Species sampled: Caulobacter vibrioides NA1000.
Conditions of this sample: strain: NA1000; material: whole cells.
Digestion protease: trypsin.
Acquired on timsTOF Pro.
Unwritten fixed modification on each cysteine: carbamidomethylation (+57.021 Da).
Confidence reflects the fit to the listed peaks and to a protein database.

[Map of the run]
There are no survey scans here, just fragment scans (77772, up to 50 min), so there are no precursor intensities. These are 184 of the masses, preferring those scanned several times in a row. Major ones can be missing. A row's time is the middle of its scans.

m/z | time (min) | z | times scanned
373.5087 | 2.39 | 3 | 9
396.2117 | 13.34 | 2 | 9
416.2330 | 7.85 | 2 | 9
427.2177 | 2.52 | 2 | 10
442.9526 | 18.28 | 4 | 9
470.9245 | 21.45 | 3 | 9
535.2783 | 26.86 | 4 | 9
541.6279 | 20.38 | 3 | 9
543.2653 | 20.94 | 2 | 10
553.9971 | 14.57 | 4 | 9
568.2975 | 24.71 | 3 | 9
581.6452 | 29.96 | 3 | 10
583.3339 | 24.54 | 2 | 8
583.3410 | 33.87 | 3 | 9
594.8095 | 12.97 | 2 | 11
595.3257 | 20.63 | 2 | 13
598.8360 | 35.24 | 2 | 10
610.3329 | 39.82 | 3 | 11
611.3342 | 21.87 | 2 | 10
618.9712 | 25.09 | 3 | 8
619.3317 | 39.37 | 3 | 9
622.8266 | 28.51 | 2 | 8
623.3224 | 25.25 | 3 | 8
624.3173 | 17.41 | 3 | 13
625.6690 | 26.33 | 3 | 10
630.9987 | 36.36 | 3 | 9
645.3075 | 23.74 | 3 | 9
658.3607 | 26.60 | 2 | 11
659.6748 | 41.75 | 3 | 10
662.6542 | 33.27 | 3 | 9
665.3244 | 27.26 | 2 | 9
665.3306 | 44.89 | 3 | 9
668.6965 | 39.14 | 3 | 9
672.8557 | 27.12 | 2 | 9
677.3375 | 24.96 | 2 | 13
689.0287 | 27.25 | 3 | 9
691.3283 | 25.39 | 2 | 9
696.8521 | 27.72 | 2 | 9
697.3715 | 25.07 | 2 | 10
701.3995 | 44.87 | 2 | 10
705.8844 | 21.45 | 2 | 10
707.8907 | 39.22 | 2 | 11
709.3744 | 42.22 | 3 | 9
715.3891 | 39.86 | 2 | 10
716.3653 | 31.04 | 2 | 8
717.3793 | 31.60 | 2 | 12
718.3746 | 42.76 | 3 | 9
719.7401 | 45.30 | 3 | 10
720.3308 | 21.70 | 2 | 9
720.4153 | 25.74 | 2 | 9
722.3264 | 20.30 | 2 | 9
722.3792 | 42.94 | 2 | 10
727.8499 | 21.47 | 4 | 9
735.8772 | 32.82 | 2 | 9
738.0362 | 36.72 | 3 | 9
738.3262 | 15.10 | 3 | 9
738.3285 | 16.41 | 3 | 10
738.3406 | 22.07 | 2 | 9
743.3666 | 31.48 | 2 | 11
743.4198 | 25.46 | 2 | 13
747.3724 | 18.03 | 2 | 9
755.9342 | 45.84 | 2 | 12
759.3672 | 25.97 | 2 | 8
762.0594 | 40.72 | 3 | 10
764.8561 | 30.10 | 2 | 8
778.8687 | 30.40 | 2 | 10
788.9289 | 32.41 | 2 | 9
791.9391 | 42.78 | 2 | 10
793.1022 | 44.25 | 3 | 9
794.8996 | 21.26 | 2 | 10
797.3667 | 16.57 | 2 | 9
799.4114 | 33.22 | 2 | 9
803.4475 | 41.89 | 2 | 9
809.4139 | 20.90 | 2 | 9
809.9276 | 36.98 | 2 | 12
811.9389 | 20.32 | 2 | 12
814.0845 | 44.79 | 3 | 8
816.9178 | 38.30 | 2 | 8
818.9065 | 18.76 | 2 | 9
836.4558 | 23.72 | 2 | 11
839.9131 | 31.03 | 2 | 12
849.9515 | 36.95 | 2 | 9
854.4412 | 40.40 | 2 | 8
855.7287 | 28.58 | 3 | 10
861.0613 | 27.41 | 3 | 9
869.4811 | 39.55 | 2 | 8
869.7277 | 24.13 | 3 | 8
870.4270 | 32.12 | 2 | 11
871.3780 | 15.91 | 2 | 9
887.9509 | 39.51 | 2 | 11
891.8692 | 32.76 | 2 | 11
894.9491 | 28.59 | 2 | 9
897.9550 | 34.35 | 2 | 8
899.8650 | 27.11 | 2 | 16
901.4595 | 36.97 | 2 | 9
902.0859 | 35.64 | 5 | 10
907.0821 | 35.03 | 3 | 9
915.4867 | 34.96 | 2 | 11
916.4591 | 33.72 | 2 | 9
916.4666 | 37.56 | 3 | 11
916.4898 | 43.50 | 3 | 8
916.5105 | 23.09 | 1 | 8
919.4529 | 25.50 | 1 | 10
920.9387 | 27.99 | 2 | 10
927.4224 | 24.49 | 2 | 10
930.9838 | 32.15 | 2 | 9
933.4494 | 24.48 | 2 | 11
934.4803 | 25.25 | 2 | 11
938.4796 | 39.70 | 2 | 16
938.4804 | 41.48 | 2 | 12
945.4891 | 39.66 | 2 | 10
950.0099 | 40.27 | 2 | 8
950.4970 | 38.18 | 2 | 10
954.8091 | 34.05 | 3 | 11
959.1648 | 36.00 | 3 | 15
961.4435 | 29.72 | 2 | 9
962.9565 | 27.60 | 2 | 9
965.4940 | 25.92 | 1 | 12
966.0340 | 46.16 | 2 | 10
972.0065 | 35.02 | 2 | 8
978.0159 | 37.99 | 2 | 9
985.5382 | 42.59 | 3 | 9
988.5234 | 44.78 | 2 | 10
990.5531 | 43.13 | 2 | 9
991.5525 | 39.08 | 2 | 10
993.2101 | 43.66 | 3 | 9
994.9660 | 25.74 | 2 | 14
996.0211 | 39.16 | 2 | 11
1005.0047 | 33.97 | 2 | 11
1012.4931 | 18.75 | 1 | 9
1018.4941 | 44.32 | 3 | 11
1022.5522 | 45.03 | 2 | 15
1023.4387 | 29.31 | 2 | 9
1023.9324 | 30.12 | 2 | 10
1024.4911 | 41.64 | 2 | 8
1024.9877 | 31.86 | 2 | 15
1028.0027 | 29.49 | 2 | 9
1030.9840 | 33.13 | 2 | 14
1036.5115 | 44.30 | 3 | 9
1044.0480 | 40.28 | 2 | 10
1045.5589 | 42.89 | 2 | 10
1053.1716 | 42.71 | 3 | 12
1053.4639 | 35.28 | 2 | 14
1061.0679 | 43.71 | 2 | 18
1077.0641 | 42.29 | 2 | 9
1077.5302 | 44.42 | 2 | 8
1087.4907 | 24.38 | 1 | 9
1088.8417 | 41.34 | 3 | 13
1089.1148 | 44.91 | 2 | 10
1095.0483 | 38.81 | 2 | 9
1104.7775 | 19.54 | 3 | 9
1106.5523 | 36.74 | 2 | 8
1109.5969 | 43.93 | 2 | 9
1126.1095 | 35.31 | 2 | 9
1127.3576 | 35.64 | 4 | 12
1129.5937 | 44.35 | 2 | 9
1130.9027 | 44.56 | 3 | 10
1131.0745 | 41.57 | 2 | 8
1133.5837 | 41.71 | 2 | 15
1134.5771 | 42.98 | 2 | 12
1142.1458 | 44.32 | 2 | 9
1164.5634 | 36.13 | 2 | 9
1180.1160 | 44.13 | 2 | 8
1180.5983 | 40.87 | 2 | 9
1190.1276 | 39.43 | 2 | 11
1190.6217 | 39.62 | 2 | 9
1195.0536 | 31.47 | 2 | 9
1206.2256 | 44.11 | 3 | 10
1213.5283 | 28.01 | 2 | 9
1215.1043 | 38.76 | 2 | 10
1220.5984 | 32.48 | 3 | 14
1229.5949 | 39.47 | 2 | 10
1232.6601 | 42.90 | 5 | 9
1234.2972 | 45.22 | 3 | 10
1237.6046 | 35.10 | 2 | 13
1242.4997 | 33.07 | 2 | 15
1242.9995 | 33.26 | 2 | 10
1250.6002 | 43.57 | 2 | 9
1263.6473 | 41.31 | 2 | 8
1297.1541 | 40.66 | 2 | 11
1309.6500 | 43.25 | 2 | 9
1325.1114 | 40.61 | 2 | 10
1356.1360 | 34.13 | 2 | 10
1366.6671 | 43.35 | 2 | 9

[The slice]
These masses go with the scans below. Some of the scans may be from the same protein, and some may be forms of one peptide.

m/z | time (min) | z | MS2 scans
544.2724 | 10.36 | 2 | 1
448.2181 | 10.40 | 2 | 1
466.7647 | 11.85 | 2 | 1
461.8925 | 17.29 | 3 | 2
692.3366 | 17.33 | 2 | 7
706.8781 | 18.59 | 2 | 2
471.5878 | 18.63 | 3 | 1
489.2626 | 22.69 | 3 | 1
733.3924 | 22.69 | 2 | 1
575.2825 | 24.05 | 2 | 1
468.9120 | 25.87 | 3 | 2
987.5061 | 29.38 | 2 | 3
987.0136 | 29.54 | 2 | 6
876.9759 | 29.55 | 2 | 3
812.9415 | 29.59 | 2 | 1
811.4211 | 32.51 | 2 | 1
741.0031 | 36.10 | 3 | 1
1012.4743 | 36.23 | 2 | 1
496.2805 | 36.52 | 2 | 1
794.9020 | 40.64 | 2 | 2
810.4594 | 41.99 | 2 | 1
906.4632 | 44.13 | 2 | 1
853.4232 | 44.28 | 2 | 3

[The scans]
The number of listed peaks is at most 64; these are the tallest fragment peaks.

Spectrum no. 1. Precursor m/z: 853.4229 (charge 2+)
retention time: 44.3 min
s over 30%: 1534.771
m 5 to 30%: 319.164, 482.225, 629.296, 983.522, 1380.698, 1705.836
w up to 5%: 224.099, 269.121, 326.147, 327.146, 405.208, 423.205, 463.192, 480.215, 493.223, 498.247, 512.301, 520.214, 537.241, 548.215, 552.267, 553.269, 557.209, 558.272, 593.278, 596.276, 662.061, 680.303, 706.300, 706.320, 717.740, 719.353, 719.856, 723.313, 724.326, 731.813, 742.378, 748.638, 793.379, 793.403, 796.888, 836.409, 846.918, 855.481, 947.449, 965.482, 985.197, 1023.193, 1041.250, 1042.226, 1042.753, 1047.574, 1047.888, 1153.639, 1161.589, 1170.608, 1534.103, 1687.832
First choice: GNPGPGGWGAILFYGDK
Posterior probability: 99%
Annotation:
m/z 269.12: b3
m/z 319.16: y3
m/z 326.15: b4
m/z 423.21: b5
m/z 463.19: b6-17
m/z 480.22: b6
m/z 482.23: y4
m/z 520.21: b7-17
m/z 537.24: b7
m/z 629.30: y5
m/z 706.30: b8-17
m/z 719.35: y14^2
m/z 719.86: y14^2 isotope
m/z 723.31: b8
m/z 742.38: y6
m/z 947.45: b11-17
m/z 983.52: y9
m/z 1380.70: y13
m/z 1534.77: y15
m/z 1705.84: prec

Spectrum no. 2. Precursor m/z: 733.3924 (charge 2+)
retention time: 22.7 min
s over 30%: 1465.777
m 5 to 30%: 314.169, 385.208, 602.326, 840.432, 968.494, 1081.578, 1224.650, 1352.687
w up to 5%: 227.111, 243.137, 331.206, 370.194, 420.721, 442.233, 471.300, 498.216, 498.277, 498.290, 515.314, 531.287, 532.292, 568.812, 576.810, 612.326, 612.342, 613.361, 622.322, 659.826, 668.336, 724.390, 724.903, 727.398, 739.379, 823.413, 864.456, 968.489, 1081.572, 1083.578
First choice: IEAAIQTHAAEGVR
Posterior probability: 99%
Annotation:
m/z 243.14: b2
m/z 314.17: b3
m/z 331.21: y3
m/z 370.19: y7^2
m/z 385.21: b4
m/z 420.72: y8^2
m/z 498.29: b5
m/z 531.29: y5
m/z 576.81: y11^2
m/z 602.33: y6
m/z 612.33: y12^2
m/z 668.34: y13-17^2
m/z 724.39: prec-18^2
m/z 727.40: b7
m/z 739.38: y7
m/z 823.41: y8-17
m/z 840.43: y8
m/z 864.46: b8
m/z 968.49: y9
m/z 1081.57: y10
m/z 1352.69: y13
m/z 1465.78: prec

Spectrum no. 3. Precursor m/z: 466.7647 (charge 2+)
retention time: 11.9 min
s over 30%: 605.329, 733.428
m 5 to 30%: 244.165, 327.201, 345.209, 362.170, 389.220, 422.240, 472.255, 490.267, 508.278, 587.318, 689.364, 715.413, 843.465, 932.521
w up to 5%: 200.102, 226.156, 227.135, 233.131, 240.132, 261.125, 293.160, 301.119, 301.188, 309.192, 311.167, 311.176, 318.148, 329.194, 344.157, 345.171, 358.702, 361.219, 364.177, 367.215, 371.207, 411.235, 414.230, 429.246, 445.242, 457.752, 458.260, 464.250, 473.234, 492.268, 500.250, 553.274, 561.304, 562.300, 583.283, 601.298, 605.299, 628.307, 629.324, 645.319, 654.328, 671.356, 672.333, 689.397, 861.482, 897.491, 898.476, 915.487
First choice: AQKPYTPK
Posterior probability: 99%
Annotation:
m/z 200.10: b2
m/z 226.16: y2-18
m/z 227.14: y2-17
m/z 244.17: y2
m/z 261.13: int. PY
m/z 311.17: b3-17
m/z 327.20: y3-18
m/z 345.21: y3
m/z 358.70: y6-17^2
m/z 362.17: int. PYT
m/z 367.22: y6^2
m/z 389.22: int. KPY
m/z 422.24: y7-18^2
m/z 457.75: prec-18^2
m/z 490.27: y4-18
m/z 508.28: y4
m/z 587.32: y5-18
m/z 605.33: y5
m/z 671.36: b6-18
m/z 672.33: b6-17
m/z 689.36: b6
m/z 715.41: y6-18
m/z 733.43: y6
m/z 843.47: y7-18
m/z 861.48: y7
m/z 932.52: prec

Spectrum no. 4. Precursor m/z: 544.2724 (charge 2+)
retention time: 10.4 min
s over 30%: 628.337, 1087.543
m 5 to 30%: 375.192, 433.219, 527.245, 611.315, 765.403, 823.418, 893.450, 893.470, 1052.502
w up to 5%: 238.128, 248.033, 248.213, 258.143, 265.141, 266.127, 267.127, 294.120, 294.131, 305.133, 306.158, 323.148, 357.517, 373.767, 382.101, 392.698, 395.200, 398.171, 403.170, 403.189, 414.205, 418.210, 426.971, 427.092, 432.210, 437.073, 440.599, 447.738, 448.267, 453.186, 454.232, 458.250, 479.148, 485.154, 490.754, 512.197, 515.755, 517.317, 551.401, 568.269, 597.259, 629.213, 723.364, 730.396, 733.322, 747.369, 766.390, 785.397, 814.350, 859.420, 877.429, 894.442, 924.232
First choice: GHAGHPLNER
Posterior probability: 99%
Annotation:
m/z 238.13: a3
m/z 266.13: b3
m/z 305.13: b4-18
m/z 306.16: y5-17^2
m/z 323.15: b4
m/z 392.70: b8^2
m/z 418.21: y3
m/z 454.23: int. PLNE
m/z 515.76: y9^2
m/z 611.32: y5-17
m/z 628.34: y5
m/z 765.40: y6
m/z 766.39: b8-18
m/z 893.45: y8
m/z 1087.54: prec

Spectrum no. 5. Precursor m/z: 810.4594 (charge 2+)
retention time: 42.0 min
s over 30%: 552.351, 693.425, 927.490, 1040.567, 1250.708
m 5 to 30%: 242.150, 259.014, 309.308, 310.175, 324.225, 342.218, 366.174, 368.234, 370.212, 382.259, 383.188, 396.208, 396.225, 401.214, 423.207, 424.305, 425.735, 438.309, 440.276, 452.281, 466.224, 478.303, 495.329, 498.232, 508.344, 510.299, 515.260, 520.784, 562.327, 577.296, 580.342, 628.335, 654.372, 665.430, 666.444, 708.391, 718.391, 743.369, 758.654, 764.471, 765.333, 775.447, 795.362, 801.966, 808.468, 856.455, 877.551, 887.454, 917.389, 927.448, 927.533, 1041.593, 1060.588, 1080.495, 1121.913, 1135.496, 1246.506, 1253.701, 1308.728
First choice: AIGAGPIIAIDINPER
Posterior probability: 99%
Annotation:
m/z 242.15: b3
m/z 370.21: b5
m/z 401.21: y3
m/z 498.23: y4-17
m/z 515.26: y4
m/z 520.78: y9^2
m/z 552.35: a7
m/z 562.33: b7-18
m/z 580.34: b7
m/z 628.34: y5
m/z 654.37: y12^2
m/z 665.43: a8
m/z 693.43: b8
m/z 718.39: y14^2
m/z 743.37: y6
m/z 764.47: b9
m/z 856.46: y7
m/z 877.55: b10
m/z 927.49: y8
m/z 1040.57: y9
m/z 1250.71: y11

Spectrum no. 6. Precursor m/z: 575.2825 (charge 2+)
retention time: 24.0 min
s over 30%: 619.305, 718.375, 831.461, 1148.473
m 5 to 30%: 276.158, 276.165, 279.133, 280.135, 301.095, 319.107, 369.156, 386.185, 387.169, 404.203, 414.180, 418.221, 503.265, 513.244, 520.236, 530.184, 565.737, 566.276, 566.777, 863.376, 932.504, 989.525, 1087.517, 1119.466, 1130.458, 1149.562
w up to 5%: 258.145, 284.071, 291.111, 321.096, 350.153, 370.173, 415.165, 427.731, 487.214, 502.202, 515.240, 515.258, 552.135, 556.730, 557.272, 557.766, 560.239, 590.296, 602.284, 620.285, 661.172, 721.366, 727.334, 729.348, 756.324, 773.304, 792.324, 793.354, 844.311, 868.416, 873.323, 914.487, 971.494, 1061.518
First choice: CGTLVVDETR
Posterior probability: 99%
Annotation:
m/z 276.17: y2
m/z 291.11: a3
m/z 301.10: b3-18
m/z 319.11: b3
m/z 414.18: b4-18
m/z 513.24: b5-18
m/z 520.24: y4
m/z 566.28: prec-18^2
m/z 566.78: prec-18^2 isotope
m/z 602.28: y5-17
m/z 619.31: y5
m/z 718.38: y6
m/z 831.46: y7
m/z 914.49: y8-18
m/z 932.50: y8
m/z 989.53: y9
m/z 1149.56: prec

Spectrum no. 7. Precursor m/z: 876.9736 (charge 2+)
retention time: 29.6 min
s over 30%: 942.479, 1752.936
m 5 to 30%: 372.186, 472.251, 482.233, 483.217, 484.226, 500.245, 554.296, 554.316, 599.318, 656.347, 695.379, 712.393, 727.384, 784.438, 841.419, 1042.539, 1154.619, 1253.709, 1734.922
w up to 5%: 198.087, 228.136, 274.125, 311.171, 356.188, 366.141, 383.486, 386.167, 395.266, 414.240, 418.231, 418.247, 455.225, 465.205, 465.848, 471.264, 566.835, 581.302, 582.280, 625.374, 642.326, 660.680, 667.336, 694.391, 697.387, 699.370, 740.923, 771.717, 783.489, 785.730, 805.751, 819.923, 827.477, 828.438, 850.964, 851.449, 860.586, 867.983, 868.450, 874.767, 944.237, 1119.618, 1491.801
First choice: QGSQVVIVTNATHGVSR
Posterior probability: 99%
Annotation:
m/z 372.19: int. GSQV
m/z 418.25: y4
m/z 472.25: a5
m/z 482.23: b5-18
m/z 483.22: b5-17
m/z 500.25: b5
m/z 581.30: b6-18
m/z 582.28: b6-17
m/z 599.32: b6
m/z 656.35: y6
m/z 694.39: b7-18
m/z 695.38: b7-17
m/z 712.39: b7
m/z 727.38: y7
m/z 740.92: y14^2
m/z 784.44: y15^2
m/z 841.42: y8
m/z 867.98: prec-18^2
m/z 868.45: prec-17^2
m/z 942.48: y9
m/z 1154.62: y11
m/z 1253.71: y12
m/z 1491.80: b15
m/z 1752.94: prec

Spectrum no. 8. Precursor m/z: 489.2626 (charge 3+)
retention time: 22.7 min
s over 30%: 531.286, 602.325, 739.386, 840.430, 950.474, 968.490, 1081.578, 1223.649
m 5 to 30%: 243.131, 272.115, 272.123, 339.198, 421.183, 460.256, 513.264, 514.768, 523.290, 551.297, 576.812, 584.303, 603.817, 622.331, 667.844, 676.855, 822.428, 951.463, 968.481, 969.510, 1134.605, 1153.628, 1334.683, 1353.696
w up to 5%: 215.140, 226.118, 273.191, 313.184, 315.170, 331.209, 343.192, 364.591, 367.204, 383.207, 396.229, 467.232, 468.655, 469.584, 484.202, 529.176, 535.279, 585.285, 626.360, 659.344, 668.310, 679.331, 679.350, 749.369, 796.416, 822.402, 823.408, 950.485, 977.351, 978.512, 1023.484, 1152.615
Same neutral mass as scan 2, in a different charge state and at about the same time. The peaks in common include that scan's y3, y5, y6, y7, y8, y9, y10 and y11^2.
First choice: IEAAIQTHAAEGVR
Posterior probability: 99%
Annotation:
m/z 215.14: a2
m/z 243.13: b2
m/z 272.12: int. EAA
m/z 331.21: y3
m/z 367.20: b4-18
m/z 460.26: y4
m/z 531.29: y5
m/z 576.81: y11^2
m/z 602.33: y6
m/z 603.82: y12-17^2
m/z 626.36: b6
m/z 667.84: y13-18^2
m/z 676.86: y13^2
m/z 739.39: y7
m/z 822.43: y8-18
m/z 823.41: y8-17
m/z 840.43: y8
m/z 950.49: y9-18
m/z 951.46: y9-17
m/z 968.49: y9
m/z 1081.58: y10
m/z 1134.61: y11-18
m/z 1152.62: y11
m/z 1223.65: y12
m/z 1334.68: y13-18

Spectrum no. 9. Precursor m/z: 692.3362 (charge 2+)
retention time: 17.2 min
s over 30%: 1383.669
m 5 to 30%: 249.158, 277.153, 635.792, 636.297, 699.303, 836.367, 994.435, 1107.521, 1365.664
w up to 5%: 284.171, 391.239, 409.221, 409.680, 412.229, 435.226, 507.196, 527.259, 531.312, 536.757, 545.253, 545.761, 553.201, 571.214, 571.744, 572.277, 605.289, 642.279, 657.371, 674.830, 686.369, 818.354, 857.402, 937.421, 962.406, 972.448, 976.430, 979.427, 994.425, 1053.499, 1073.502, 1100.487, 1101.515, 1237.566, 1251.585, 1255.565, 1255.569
First choice: QFHPDTNPGDKK
Posterior probability: 85%
Also possible: something else (15%)
Annotation:
m/z 545.76: y10-18^2
m/z 857.40: y8-17
m/z 937.42: b8
m/z 976.43: b9-18
m/z 994.44: b9
m/z 1237.57: b11
m/z 1383.67: prec

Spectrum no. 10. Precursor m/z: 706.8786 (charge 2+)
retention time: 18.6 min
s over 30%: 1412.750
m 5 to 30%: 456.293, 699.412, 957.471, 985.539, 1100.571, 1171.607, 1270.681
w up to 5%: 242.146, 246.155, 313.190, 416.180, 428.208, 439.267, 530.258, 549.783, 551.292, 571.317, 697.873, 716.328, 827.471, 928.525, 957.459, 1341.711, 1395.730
First choice: AAVADGTQKDPIAR
Posterior probability: 99%
Annotation:
m/z 242.15: b3
m/z 246.16: y2
m/z 313.19: b4
m/z 428.21: b5
m/z 439.27: y4-17
m/z 456.29: y4
m/z 571.32: y5
m/z 697.87: prec-18^2
m/z 699.41: y6
m/z 827.47: y7
m/z 928.53: y8
m/z 957.46: b10
m/z 985.54: y9
m/z 1100.57: y10
m/z 1171.61: y11
m/z 1270.68: y12
m/z 1341.71: y13
m/z 1412.75: prec

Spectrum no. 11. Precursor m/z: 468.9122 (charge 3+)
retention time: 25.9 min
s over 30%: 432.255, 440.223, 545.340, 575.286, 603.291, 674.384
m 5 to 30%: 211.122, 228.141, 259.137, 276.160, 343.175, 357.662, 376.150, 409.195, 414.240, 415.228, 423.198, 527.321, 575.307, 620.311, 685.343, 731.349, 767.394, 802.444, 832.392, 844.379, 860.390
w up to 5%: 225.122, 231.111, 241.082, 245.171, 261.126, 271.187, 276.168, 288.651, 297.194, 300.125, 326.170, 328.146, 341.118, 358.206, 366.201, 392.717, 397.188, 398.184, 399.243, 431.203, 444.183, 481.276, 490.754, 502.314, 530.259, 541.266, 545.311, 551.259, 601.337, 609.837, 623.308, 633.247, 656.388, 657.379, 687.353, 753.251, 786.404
First choice: ARDPYQELGVTR
Posterior probability: 99%
Annotation:
m/z 211.12: b2-17
m/z 228.14: b2
m/z 259.14: y2-17
m/z 261.13: int. PY
m/z 276.17: y2
m/z 343.18: b3
m/z 357.66: b6-17^2
m/z 358.21: y3-17
m/z 376.15: int. DPY
m/z 392.72: y7-18^2
m/z 414.24: y4-18
m/z 415.23: y4-17
m/z 423.20: b4-17
m/z 432.26: y4
m/z 440.22: b4
m/z 527.32: y5-18
m/z 545.34: y5
m/z 603.29: b5
m/z 674.38: y6
m/z 731.35: b6
m/z 802.44: y7
m/z 832.39: a7
m/z 860.39: b7

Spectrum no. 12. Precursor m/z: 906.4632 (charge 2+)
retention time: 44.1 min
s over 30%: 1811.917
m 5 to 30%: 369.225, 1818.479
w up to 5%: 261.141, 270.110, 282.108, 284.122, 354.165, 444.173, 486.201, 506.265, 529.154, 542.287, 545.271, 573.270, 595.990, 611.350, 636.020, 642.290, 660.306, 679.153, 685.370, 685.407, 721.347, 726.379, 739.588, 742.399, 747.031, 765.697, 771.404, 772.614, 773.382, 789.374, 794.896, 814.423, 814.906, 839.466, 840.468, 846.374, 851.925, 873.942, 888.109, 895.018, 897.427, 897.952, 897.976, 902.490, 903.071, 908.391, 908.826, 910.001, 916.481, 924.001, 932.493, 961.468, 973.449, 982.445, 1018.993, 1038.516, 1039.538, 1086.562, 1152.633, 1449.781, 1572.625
First choice: SPSGPFSLEALDIEPPR
Posterior probability: 99%
Annotation:
m/z 369.23: y3
m/z 545.27: a6
m/z 573.27: b6
m/z 611.35: y5
m/z 642.29: b7-18
m/z 660.31: b7
m/z 726.38: y6
m/z 742.40: y13^2
m/z 773.38: b8
m/z 814.42: y15^2
m/z 839.47: y7
m/z 897.95: prec-17^2
m/z 973.45: b10
m/z 1039.54: y9
m/z 1086.56: b11
m/z 1152.63: y10
m/z 1811.92: prec

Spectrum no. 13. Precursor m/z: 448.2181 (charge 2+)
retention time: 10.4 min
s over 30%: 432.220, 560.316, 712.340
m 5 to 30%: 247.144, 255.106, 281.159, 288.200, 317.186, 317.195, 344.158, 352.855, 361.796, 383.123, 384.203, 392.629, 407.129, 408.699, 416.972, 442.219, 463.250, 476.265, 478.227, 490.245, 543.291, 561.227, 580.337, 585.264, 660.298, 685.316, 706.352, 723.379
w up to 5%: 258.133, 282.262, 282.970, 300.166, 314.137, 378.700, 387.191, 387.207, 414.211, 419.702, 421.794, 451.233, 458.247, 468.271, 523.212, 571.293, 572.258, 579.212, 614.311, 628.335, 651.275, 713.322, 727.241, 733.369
First choice: GDYKDAAR
Posterior probability: 99%
Annotation:
m/z 300.17: y3-17
m/z 317.20: y3
m/z 414.21: y4-18
m/z 419.70: y7^2
m/z 432.22: y4
m/z 478.23: int. YKDA
m/z 543.29: y5-17
m/z 560.32: y5
m/z 561.23: b5-18
m/z 706.35: y6-17
m/z 723.38: y6

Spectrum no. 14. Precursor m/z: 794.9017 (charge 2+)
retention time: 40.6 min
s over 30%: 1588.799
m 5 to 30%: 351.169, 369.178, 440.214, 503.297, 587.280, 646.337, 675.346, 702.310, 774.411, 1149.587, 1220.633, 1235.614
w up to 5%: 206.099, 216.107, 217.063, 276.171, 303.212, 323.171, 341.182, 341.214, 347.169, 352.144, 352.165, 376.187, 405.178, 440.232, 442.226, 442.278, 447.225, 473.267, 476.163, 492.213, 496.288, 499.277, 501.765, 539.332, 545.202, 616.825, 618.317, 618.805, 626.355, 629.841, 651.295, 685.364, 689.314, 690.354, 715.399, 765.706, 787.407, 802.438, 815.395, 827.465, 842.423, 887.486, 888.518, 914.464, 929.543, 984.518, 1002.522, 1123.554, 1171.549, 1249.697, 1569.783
First choice: [Gln->pyro-Glu]-QVSAAFDIVGDAEKR
Posterior probability: 99%
Annotation:
m/z 303.21: y2
m/z 341.18: a4
m/z 351.17: b4-18
m/z 369.18: b4
m/z 376.19: int. FDI
m/z 405.18: int. AAFD
m/z 440.21: b5
m/z 447.23: int. AFDI
m/z 501.77: y9^2
m/z 503.30: y4
m/z 587.28: b6
m/z 618.32: y5
m/z 646.34: y12^2
m/z 675.35: y6
m/z 702.31: b7
m/z 774.41: y7
m/z 815.40: b8
m/z 887.49: y8
m/z 914.46: b9
m/z 984.52: y9-18
m/z 1002.52: y9
m/z 1149.59: y10
m/z 1220.63: y11
m/z 1588.80: prec

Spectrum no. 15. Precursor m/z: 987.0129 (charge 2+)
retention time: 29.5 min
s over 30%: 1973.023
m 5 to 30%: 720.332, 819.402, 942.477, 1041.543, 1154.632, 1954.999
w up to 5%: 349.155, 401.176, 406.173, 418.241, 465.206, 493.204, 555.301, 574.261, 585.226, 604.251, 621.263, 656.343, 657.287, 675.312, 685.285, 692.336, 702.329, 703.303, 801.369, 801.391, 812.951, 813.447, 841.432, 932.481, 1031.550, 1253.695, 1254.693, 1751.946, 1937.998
Relative to scan 7, the neutral mass is about 220.08 Da heavier. Shared peaks include that scan's y4, y6, y8, y9, y11 and y12. Shifted by that mass: scan 7's b5 to 720.33 (b7 here), b6 to 819.40 (b8 here), b7 to 932.48 (b9 here).
First choice: GYQGSQVVIVTNATHGVSR
Posterior probability: 99%
Annotation:
m/z 349.16: b3
m/z 401.18: int. QGSQ
m/z 406.17: b4
m/z 418.24: y4
m/z 465.21: a5
m/z 493.20: b5
m/z 555.30: y5
m/z 621.26: b6
m/z 656.34: y6
m/z 692.34: a7
m/z 702.33: b7-18
m/z 703.30: b7-17
m/z 720.33: b7
m/z 801.39: b8-18
m/z 812.95: y16^2
m/z 813.45: y16^2 isotope
m/z 819.40: b8
m/z 841.43: y8
m/z 932.48: b9
m/z 942.48: y9
m/z 1031.55: b10
m/z 1041.54: y10
m/z 1154.63: y11
m/z 1253.70: y12
m/z 1254.69: y12 isotope
m/z 1973.02: prec

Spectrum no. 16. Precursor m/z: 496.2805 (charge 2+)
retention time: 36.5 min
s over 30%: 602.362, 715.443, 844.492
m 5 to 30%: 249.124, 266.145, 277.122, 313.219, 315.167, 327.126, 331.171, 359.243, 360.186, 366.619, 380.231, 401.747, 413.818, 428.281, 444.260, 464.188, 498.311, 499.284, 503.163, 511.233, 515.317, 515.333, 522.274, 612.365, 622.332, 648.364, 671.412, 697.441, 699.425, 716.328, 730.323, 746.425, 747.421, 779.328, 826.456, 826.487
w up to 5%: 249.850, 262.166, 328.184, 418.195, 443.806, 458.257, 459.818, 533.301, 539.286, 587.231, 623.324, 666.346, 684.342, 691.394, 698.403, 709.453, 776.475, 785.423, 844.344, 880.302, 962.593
First choice: FELSGVAIR
Posterior probability: 99%
Annotation:
m/z 249.12: a2
m/z 277.12: b2
m/z 315.17: int. SGVA
m/z 359.24: y3
m/z 498.31: y5-17
m/z 515.33: y5
m/z 602.36: y6
m/z 697.44: y7-18
m/z 715.44: y7
m/z 826.49: y8-18
m/z 844.49: y8

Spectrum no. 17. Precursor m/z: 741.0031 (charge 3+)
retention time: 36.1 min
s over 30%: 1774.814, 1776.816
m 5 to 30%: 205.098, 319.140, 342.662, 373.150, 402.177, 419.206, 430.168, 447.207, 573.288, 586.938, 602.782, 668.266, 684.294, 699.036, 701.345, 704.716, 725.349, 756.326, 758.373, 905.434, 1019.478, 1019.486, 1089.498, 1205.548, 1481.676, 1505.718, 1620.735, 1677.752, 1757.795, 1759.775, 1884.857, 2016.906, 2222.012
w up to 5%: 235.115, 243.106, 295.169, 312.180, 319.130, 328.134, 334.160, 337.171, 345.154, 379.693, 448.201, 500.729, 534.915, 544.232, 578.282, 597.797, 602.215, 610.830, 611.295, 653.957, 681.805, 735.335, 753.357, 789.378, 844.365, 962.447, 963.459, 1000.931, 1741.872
First choice: GFGGQPGN[Deamidated]GPFNAGGFGQGGFHR
Posterior probability: 95%
Annotation:
m/z 205.10: b2
m/z 312.18: y2
m/z 319.14: b4
m/z 342.66: y6-17^2
m/z 379.69: y7^2
m/z 419.21: a5
m/z 430.17: b5-17
m/z 447.21: b5
m/z 573.29: y5
m/z 602.78: y12^2
m/z 701.35: y6
m/z 735.34: prec-17^3
m/z 753.36: y15^2
m/z 758.37: y7
m/z 905.43: y8
m/z 962.45: y9
m/z 1019.48: y10
m/z 1505.72: y15
m/z 1620.74: y16
m/z 1677.75: y17
m/z 1757.80: y18-17
m/z 1774.81: y18
m/z 2016.91: y21

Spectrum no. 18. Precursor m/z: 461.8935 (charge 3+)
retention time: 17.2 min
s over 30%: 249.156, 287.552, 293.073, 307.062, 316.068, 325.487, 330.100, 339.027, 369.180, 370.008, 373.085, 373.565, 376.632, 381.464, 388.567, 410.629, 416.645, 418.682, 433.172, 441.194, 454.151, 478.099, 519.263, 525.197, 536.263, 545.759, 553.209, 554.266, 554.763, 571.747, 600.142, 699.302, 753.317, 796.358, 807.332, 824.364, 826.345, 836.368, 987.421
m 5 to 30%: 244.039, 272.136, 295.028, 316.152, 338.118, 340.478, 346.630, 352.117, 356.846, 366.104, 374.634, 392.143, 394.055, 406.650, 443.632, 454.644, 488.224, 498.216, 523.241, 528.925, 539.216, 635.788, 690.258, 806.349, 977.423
First choice: QFHPDTNPGDKK
Posterior probability: 60%
Also possible: something else (40%)
Annotation:
m/z 545.76: y10-18^2
m/z 554.76: y10^2
m/z 977.42: b9-17

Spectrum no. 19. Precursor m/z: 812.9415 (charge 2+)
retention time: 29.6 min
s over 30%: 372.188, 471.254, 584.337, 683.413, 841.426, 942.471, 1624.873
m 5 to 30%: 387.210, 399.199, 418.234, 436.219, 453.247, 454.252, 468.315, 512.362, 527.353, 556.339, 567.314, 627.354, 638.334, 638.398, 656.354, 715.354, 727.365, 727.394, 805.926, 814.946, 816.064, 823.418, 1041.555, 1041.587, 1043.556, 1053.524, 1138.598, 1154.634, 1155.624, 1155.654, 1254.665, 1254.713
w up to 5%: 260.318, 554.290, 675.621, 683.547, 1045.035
Compared with scan 7, the neutral mass is about 128.06 Da lighter. Recurring here: that scan's y6, y7, y8, y9 and y11. Moved by the same mass: that scan's b5 to 372.19 (b4 here), b6 to 471.25 (b5 here), b7 to 584.34 (b6 here).
First choice: GSQVVIVTNATHGVSR
Posterior probability: 99%
Annotation:
m/z 372.19: b4
m/z 418.23: y4
m/z 453.25: b5-18
m/z 471.25: b5
m/z 567.31: b6-17
m/z 584.34: b6
m/z 627.35: y12^2
m/z 638.33: y6-18
m/z 656.35: y6
m/z 683.41: b7
m/z 727.39: y7
m/z 823.42: y8-18
m/z 841.43: y8
m/z 942.47: y9
m/z 1041.56: y10
m/z 1154.63: y11
m/z 1624.87: prec

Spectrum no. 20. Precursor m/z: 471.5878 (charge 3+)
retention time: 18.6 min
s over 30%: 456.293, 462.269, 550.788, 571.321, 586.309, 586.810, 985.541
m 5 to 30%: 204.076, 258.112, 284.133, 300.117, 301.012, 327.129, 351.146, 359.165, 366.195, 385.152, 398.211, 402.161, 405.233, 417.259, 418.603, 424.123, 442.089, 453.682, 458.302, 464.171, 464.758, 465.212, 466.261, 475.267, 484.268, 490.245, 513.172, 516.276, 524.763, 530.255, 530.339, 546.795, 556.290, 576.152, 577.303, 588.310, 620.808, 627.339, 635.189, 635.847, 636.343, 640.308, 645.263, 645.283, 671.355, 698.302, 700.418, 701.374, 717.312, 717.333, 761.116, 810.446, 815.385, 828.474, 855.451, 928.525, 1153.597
The same neutral mass as scan 10, at another charge and at about the same time. The peaks in common include scan 10's y4, y5, y8 and y9.
First choice: AAVADGTQKDPIAR
Posterior probability: 99%
Annotation:
m/z 402.16: int. DGTQ
m/z 405.23: y7-18^2
m/z 456.29: y4
m/z 464.76: y8^2
m/z 484.27: y9-18^2
m/z 550.79: y10^2
m/z 571.32: y5
m/z 577.30: y11-18^2
m/z 586.31: y11^2
m/z 586.81: y11^2 isotope
m/z 627.34: y12-17^2
m/z 635.85: y12^2
m/z 636.34: y12^2 isotope
m/z 671.36: y13^2
m/z 810.45: y7-17
m/z 928.53: y8
m/z 985.54: y9
m/z 1153.60: y11-18

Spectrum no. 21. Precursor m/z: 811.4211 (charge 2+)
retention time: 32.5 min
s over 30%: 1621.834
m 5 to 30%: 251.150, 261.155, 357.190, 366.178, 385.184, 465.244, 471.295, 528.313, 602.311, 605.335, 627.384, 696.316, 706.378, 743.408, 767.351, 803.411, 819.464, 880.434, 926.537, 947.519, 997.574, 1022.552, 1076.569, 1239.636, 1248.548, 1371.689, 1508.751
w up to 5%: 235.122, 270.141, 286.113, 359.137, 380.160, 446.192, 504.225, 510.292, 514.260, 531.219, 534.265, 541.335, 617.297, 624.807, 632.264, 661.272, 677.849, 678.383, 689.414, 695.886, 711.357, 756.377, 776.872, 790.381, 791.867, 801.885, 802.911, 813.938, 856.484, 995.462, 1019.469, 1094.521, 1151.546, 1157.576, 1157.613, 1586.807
First choice: IHDVCAAIDVGPINK
Posterior probability: 99%
Annotation:
m/z 251.15: b2
m/z 261.16: y2
m/z 366.18: b3
m/z 465.24: b4
m/z 471.30: y4
m/z 528.31: y5
m/z 624.81: b12^2
m/z 627.38: y6
m/z 677.85: y13-17^2
m/z 696.32: b6
m/z 767.35: b7
m/z 802.91: prec-17^2
m/z 880.43: b8
m/z 926.54: y9
m/z 995.46: b9
m/z 997.57: y10
m/z 1094.52: b10
m/z 1151.55: b11
m/z 1157.61: y11
m/z 1239.64: y12-17
m/z 1371.69: y13
m/z 1508.75: y14
m/z 1621.83: prec

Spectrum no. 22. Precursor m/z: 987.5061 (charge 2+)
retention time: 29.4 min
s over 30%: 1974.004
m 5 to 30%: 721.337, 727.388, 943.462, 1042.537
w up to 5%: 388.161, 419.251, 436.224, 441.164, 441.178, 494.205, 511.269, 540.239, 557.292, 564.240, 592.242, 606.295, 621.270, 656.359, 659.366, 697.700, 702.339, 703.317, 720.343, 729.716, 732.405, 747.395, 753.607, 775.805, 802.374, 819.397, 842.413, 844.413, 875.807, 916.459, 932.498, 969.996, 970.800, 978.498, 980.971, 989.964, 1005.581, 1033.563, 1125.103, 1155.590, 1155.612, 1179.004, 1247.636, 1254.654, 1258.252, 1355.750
Compared with scan 15, this peptide measures about 0.99 Da heavier. The peaks in common include that scan's b6, b7, b8, b9 and y6. Moved by the same mass: that scan's y8 to 842.41, y9 to 943.46, y10 to 1042.54, y11 to 1155.61.
First choice: GYQGSQVVIVTN[Deamidated]ATHGVSR
Posterior probability: 90%
Annotation:
m/z 388.16: b4-18
m/z 621.27: b6
m/z 656.36: y6
m/z 702.34: b7-18
m/z 703.32: b7-17
m/z 720.34: b7
m/z 727.39: y7
m/z 732.41: y14-18^2
m/z 802.37: b8-17
m/z 819.40: b8
m/z 842.41: y8
m/z 932.50: b9
m/z 943.46: y9
m/z 978.50: prec-18^2
m/z 1042.54: y10
m/z 1155.61: y11
m/z 1247.64: b12

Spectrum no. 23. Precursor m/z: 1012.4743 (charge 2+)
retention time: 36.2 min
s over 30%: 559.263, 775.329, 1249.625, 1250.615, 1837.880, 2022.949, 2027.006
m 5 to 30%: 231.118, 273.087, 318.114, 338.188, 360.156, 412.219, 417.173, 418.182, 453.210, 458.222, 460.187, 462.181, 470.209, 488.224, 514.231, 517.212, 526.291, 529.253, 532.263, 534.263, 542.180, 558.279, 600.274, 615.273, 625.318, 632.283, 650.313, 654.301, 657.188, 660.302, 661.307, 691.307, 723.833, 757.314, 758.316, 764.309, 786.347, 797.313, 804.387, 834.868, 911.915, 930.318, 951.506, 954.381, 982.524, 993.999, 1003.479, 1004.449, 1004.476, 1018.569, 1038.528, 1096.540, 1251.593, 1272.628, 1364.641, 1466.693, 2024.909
First choice: DAMVAATDPGGSGTINLDYR
Posterior probability: 99%
Annotation:
m/z 318.11: b3
m/z 338.19: y2
m/z 417.17: b4
m/z 453.21: y3
m/z 470.21: b5-18
m/z 488.22: b5
m/z 559.26: b6
m/z 625.32: y12^2
m/z 660.30: b7
m/z 757.31: b8-18
m/z 775.33: b8
m/z 804.39: y16^2
m/z 951.51: y8
m/z 1003.48: prec-18^2
m/z 1038.53: y9
m/z 1249.63: y12
m/z 1364.64: y13
m/z 1837.88: y18

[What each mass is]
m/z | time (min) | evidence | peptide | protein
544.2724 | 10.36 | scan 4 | GHAGHPLNER | rnhA
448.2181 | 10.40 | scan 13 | GDYKDAAR | Proline iminopeptidase (A0A0H3C4C7)
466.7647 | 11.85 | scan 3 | AQKPYTPK | DnaJ-class molecular chaperone (A0A0H3CBN0)
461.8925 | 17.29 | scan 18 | QFHPDTNPGDKK (uncertain) | a variant or close relative of DnaJ-class molecular chaperone (A0A0H3CBN0), if the peptide is right
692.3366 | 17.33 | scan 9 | QFHPDTNPGDKK | a variant or close relative of DnaJ-class molecular chaperone (A0A0H3CBN0)
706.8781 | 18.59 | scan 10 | AAVADGTQKDPIAR | Proline iminopeptidase (A0A0H3C4C7)
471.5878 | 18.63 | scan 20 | AAVADGTQKDPIAR | Proline iminopeptidase (A0A0H3C4C7)
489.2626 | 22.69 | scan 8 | IEAAIQTHAAEGVR | Proline iminopeptidase (A0A0H3C4C7)
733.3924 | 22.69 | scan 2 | IEAAIQTHAAEGVR | Proline iminopeptidase (A0A0H3C4C7)
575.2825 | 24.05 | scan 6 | CGTLVVDETR | Proline iminopeptidase (A0A0H3C4C7)
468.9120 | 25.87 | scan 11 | ARDPYQELGVTR | DnaJ-class molecular chaperone (A0A0H3CBN0)
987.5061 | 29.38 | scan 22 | GYQGSQVVIVTN[Deamidated]ATHGVSR | Proline iminopeptidase (A0A0H3C4C7)
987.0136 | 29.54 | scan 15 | GYQGSQVVIVTNATHGVSR | Proline iminopeptidase (A0A0H3C4C7)
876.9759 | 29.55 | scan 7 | QGSQVVIVTNATHGVSR | Proline iminopeptidase (A0A0H3C4C7)
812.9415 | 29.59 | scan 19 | GSQVVIVTNATHGVSR | Proline iminopeptidase (A0A0H3C4C7)
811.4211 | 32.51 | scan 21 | IHDVCAAIDVGPINK | Proline iminopeptidase (A0A0H3C4C7)
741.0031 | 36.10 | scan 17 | GFGGQPGN[Deamidated]GPFNAGGFGQGGFHR | DnaJ-class molecular chaperone (A0A0H3CBN0)
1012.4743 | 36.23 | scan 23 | DAMVAATDPGGSGTINLDYR | histidine kinase (A0A0H3C6I8)
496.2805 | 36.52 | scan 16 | FELSGVAIR | histidine kinase (A0A0H3C6I8)
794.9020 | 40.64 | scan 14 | [Gln->pyro-Glu]-QVSAAFDIVGDAEKR | DnaJ-class molecular chaperone (A0A0H3CBN0)
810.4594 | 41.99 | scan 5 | AIGAGPIIAIDINPER | Aryl-alcohol dehydrogenase (A0A0H3C967)
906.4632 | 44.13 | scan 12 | SPSGPFSLEALDIEPPR | Aryl-alcohol dehydrogenase (A0A0H3C967)
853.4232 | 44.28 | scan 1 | GNPGPGGWGAILFYGDK | rnhA

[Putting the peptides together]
- Scans 1 and 4: 2 peptides of Ribonuclease H (rnhA, B8H4W7). These scans cover residues 15-31 and 123-132 of its 149 residues.
- Scans 2, 6, 7, 8, 10, 13, 15, 19, 20, 21 and 22: 8 peptides of Proline iminopeptidase (CCNA_00357, A0A0H3C4C7). These scans cover residues 37-44, 48-57, 203-216, 350-363, 372-386 and 420-438 of its 475 residues.
- Scans 3, 9, 11, 14 and 17: 5 peptides of DnaJ-class molecular chaperone (CCNA_02860, A0A0H3CBN0) or of its close relatives. Scan 18 may belong here too.
- Scans 5 and 12: 2 peptides of Aryl-alcohol dehydrogenase (CCNA_02479, A0A0H3C967). These scans cover residues 10-26 and 207-222 of its 366 residues.
- Scans 16 and 23: 2 peptides of histidine kinase (CCNA_00879, A0A0H3C6I8). These scans cover residues 368-387 and 642-650 of its 754 residues.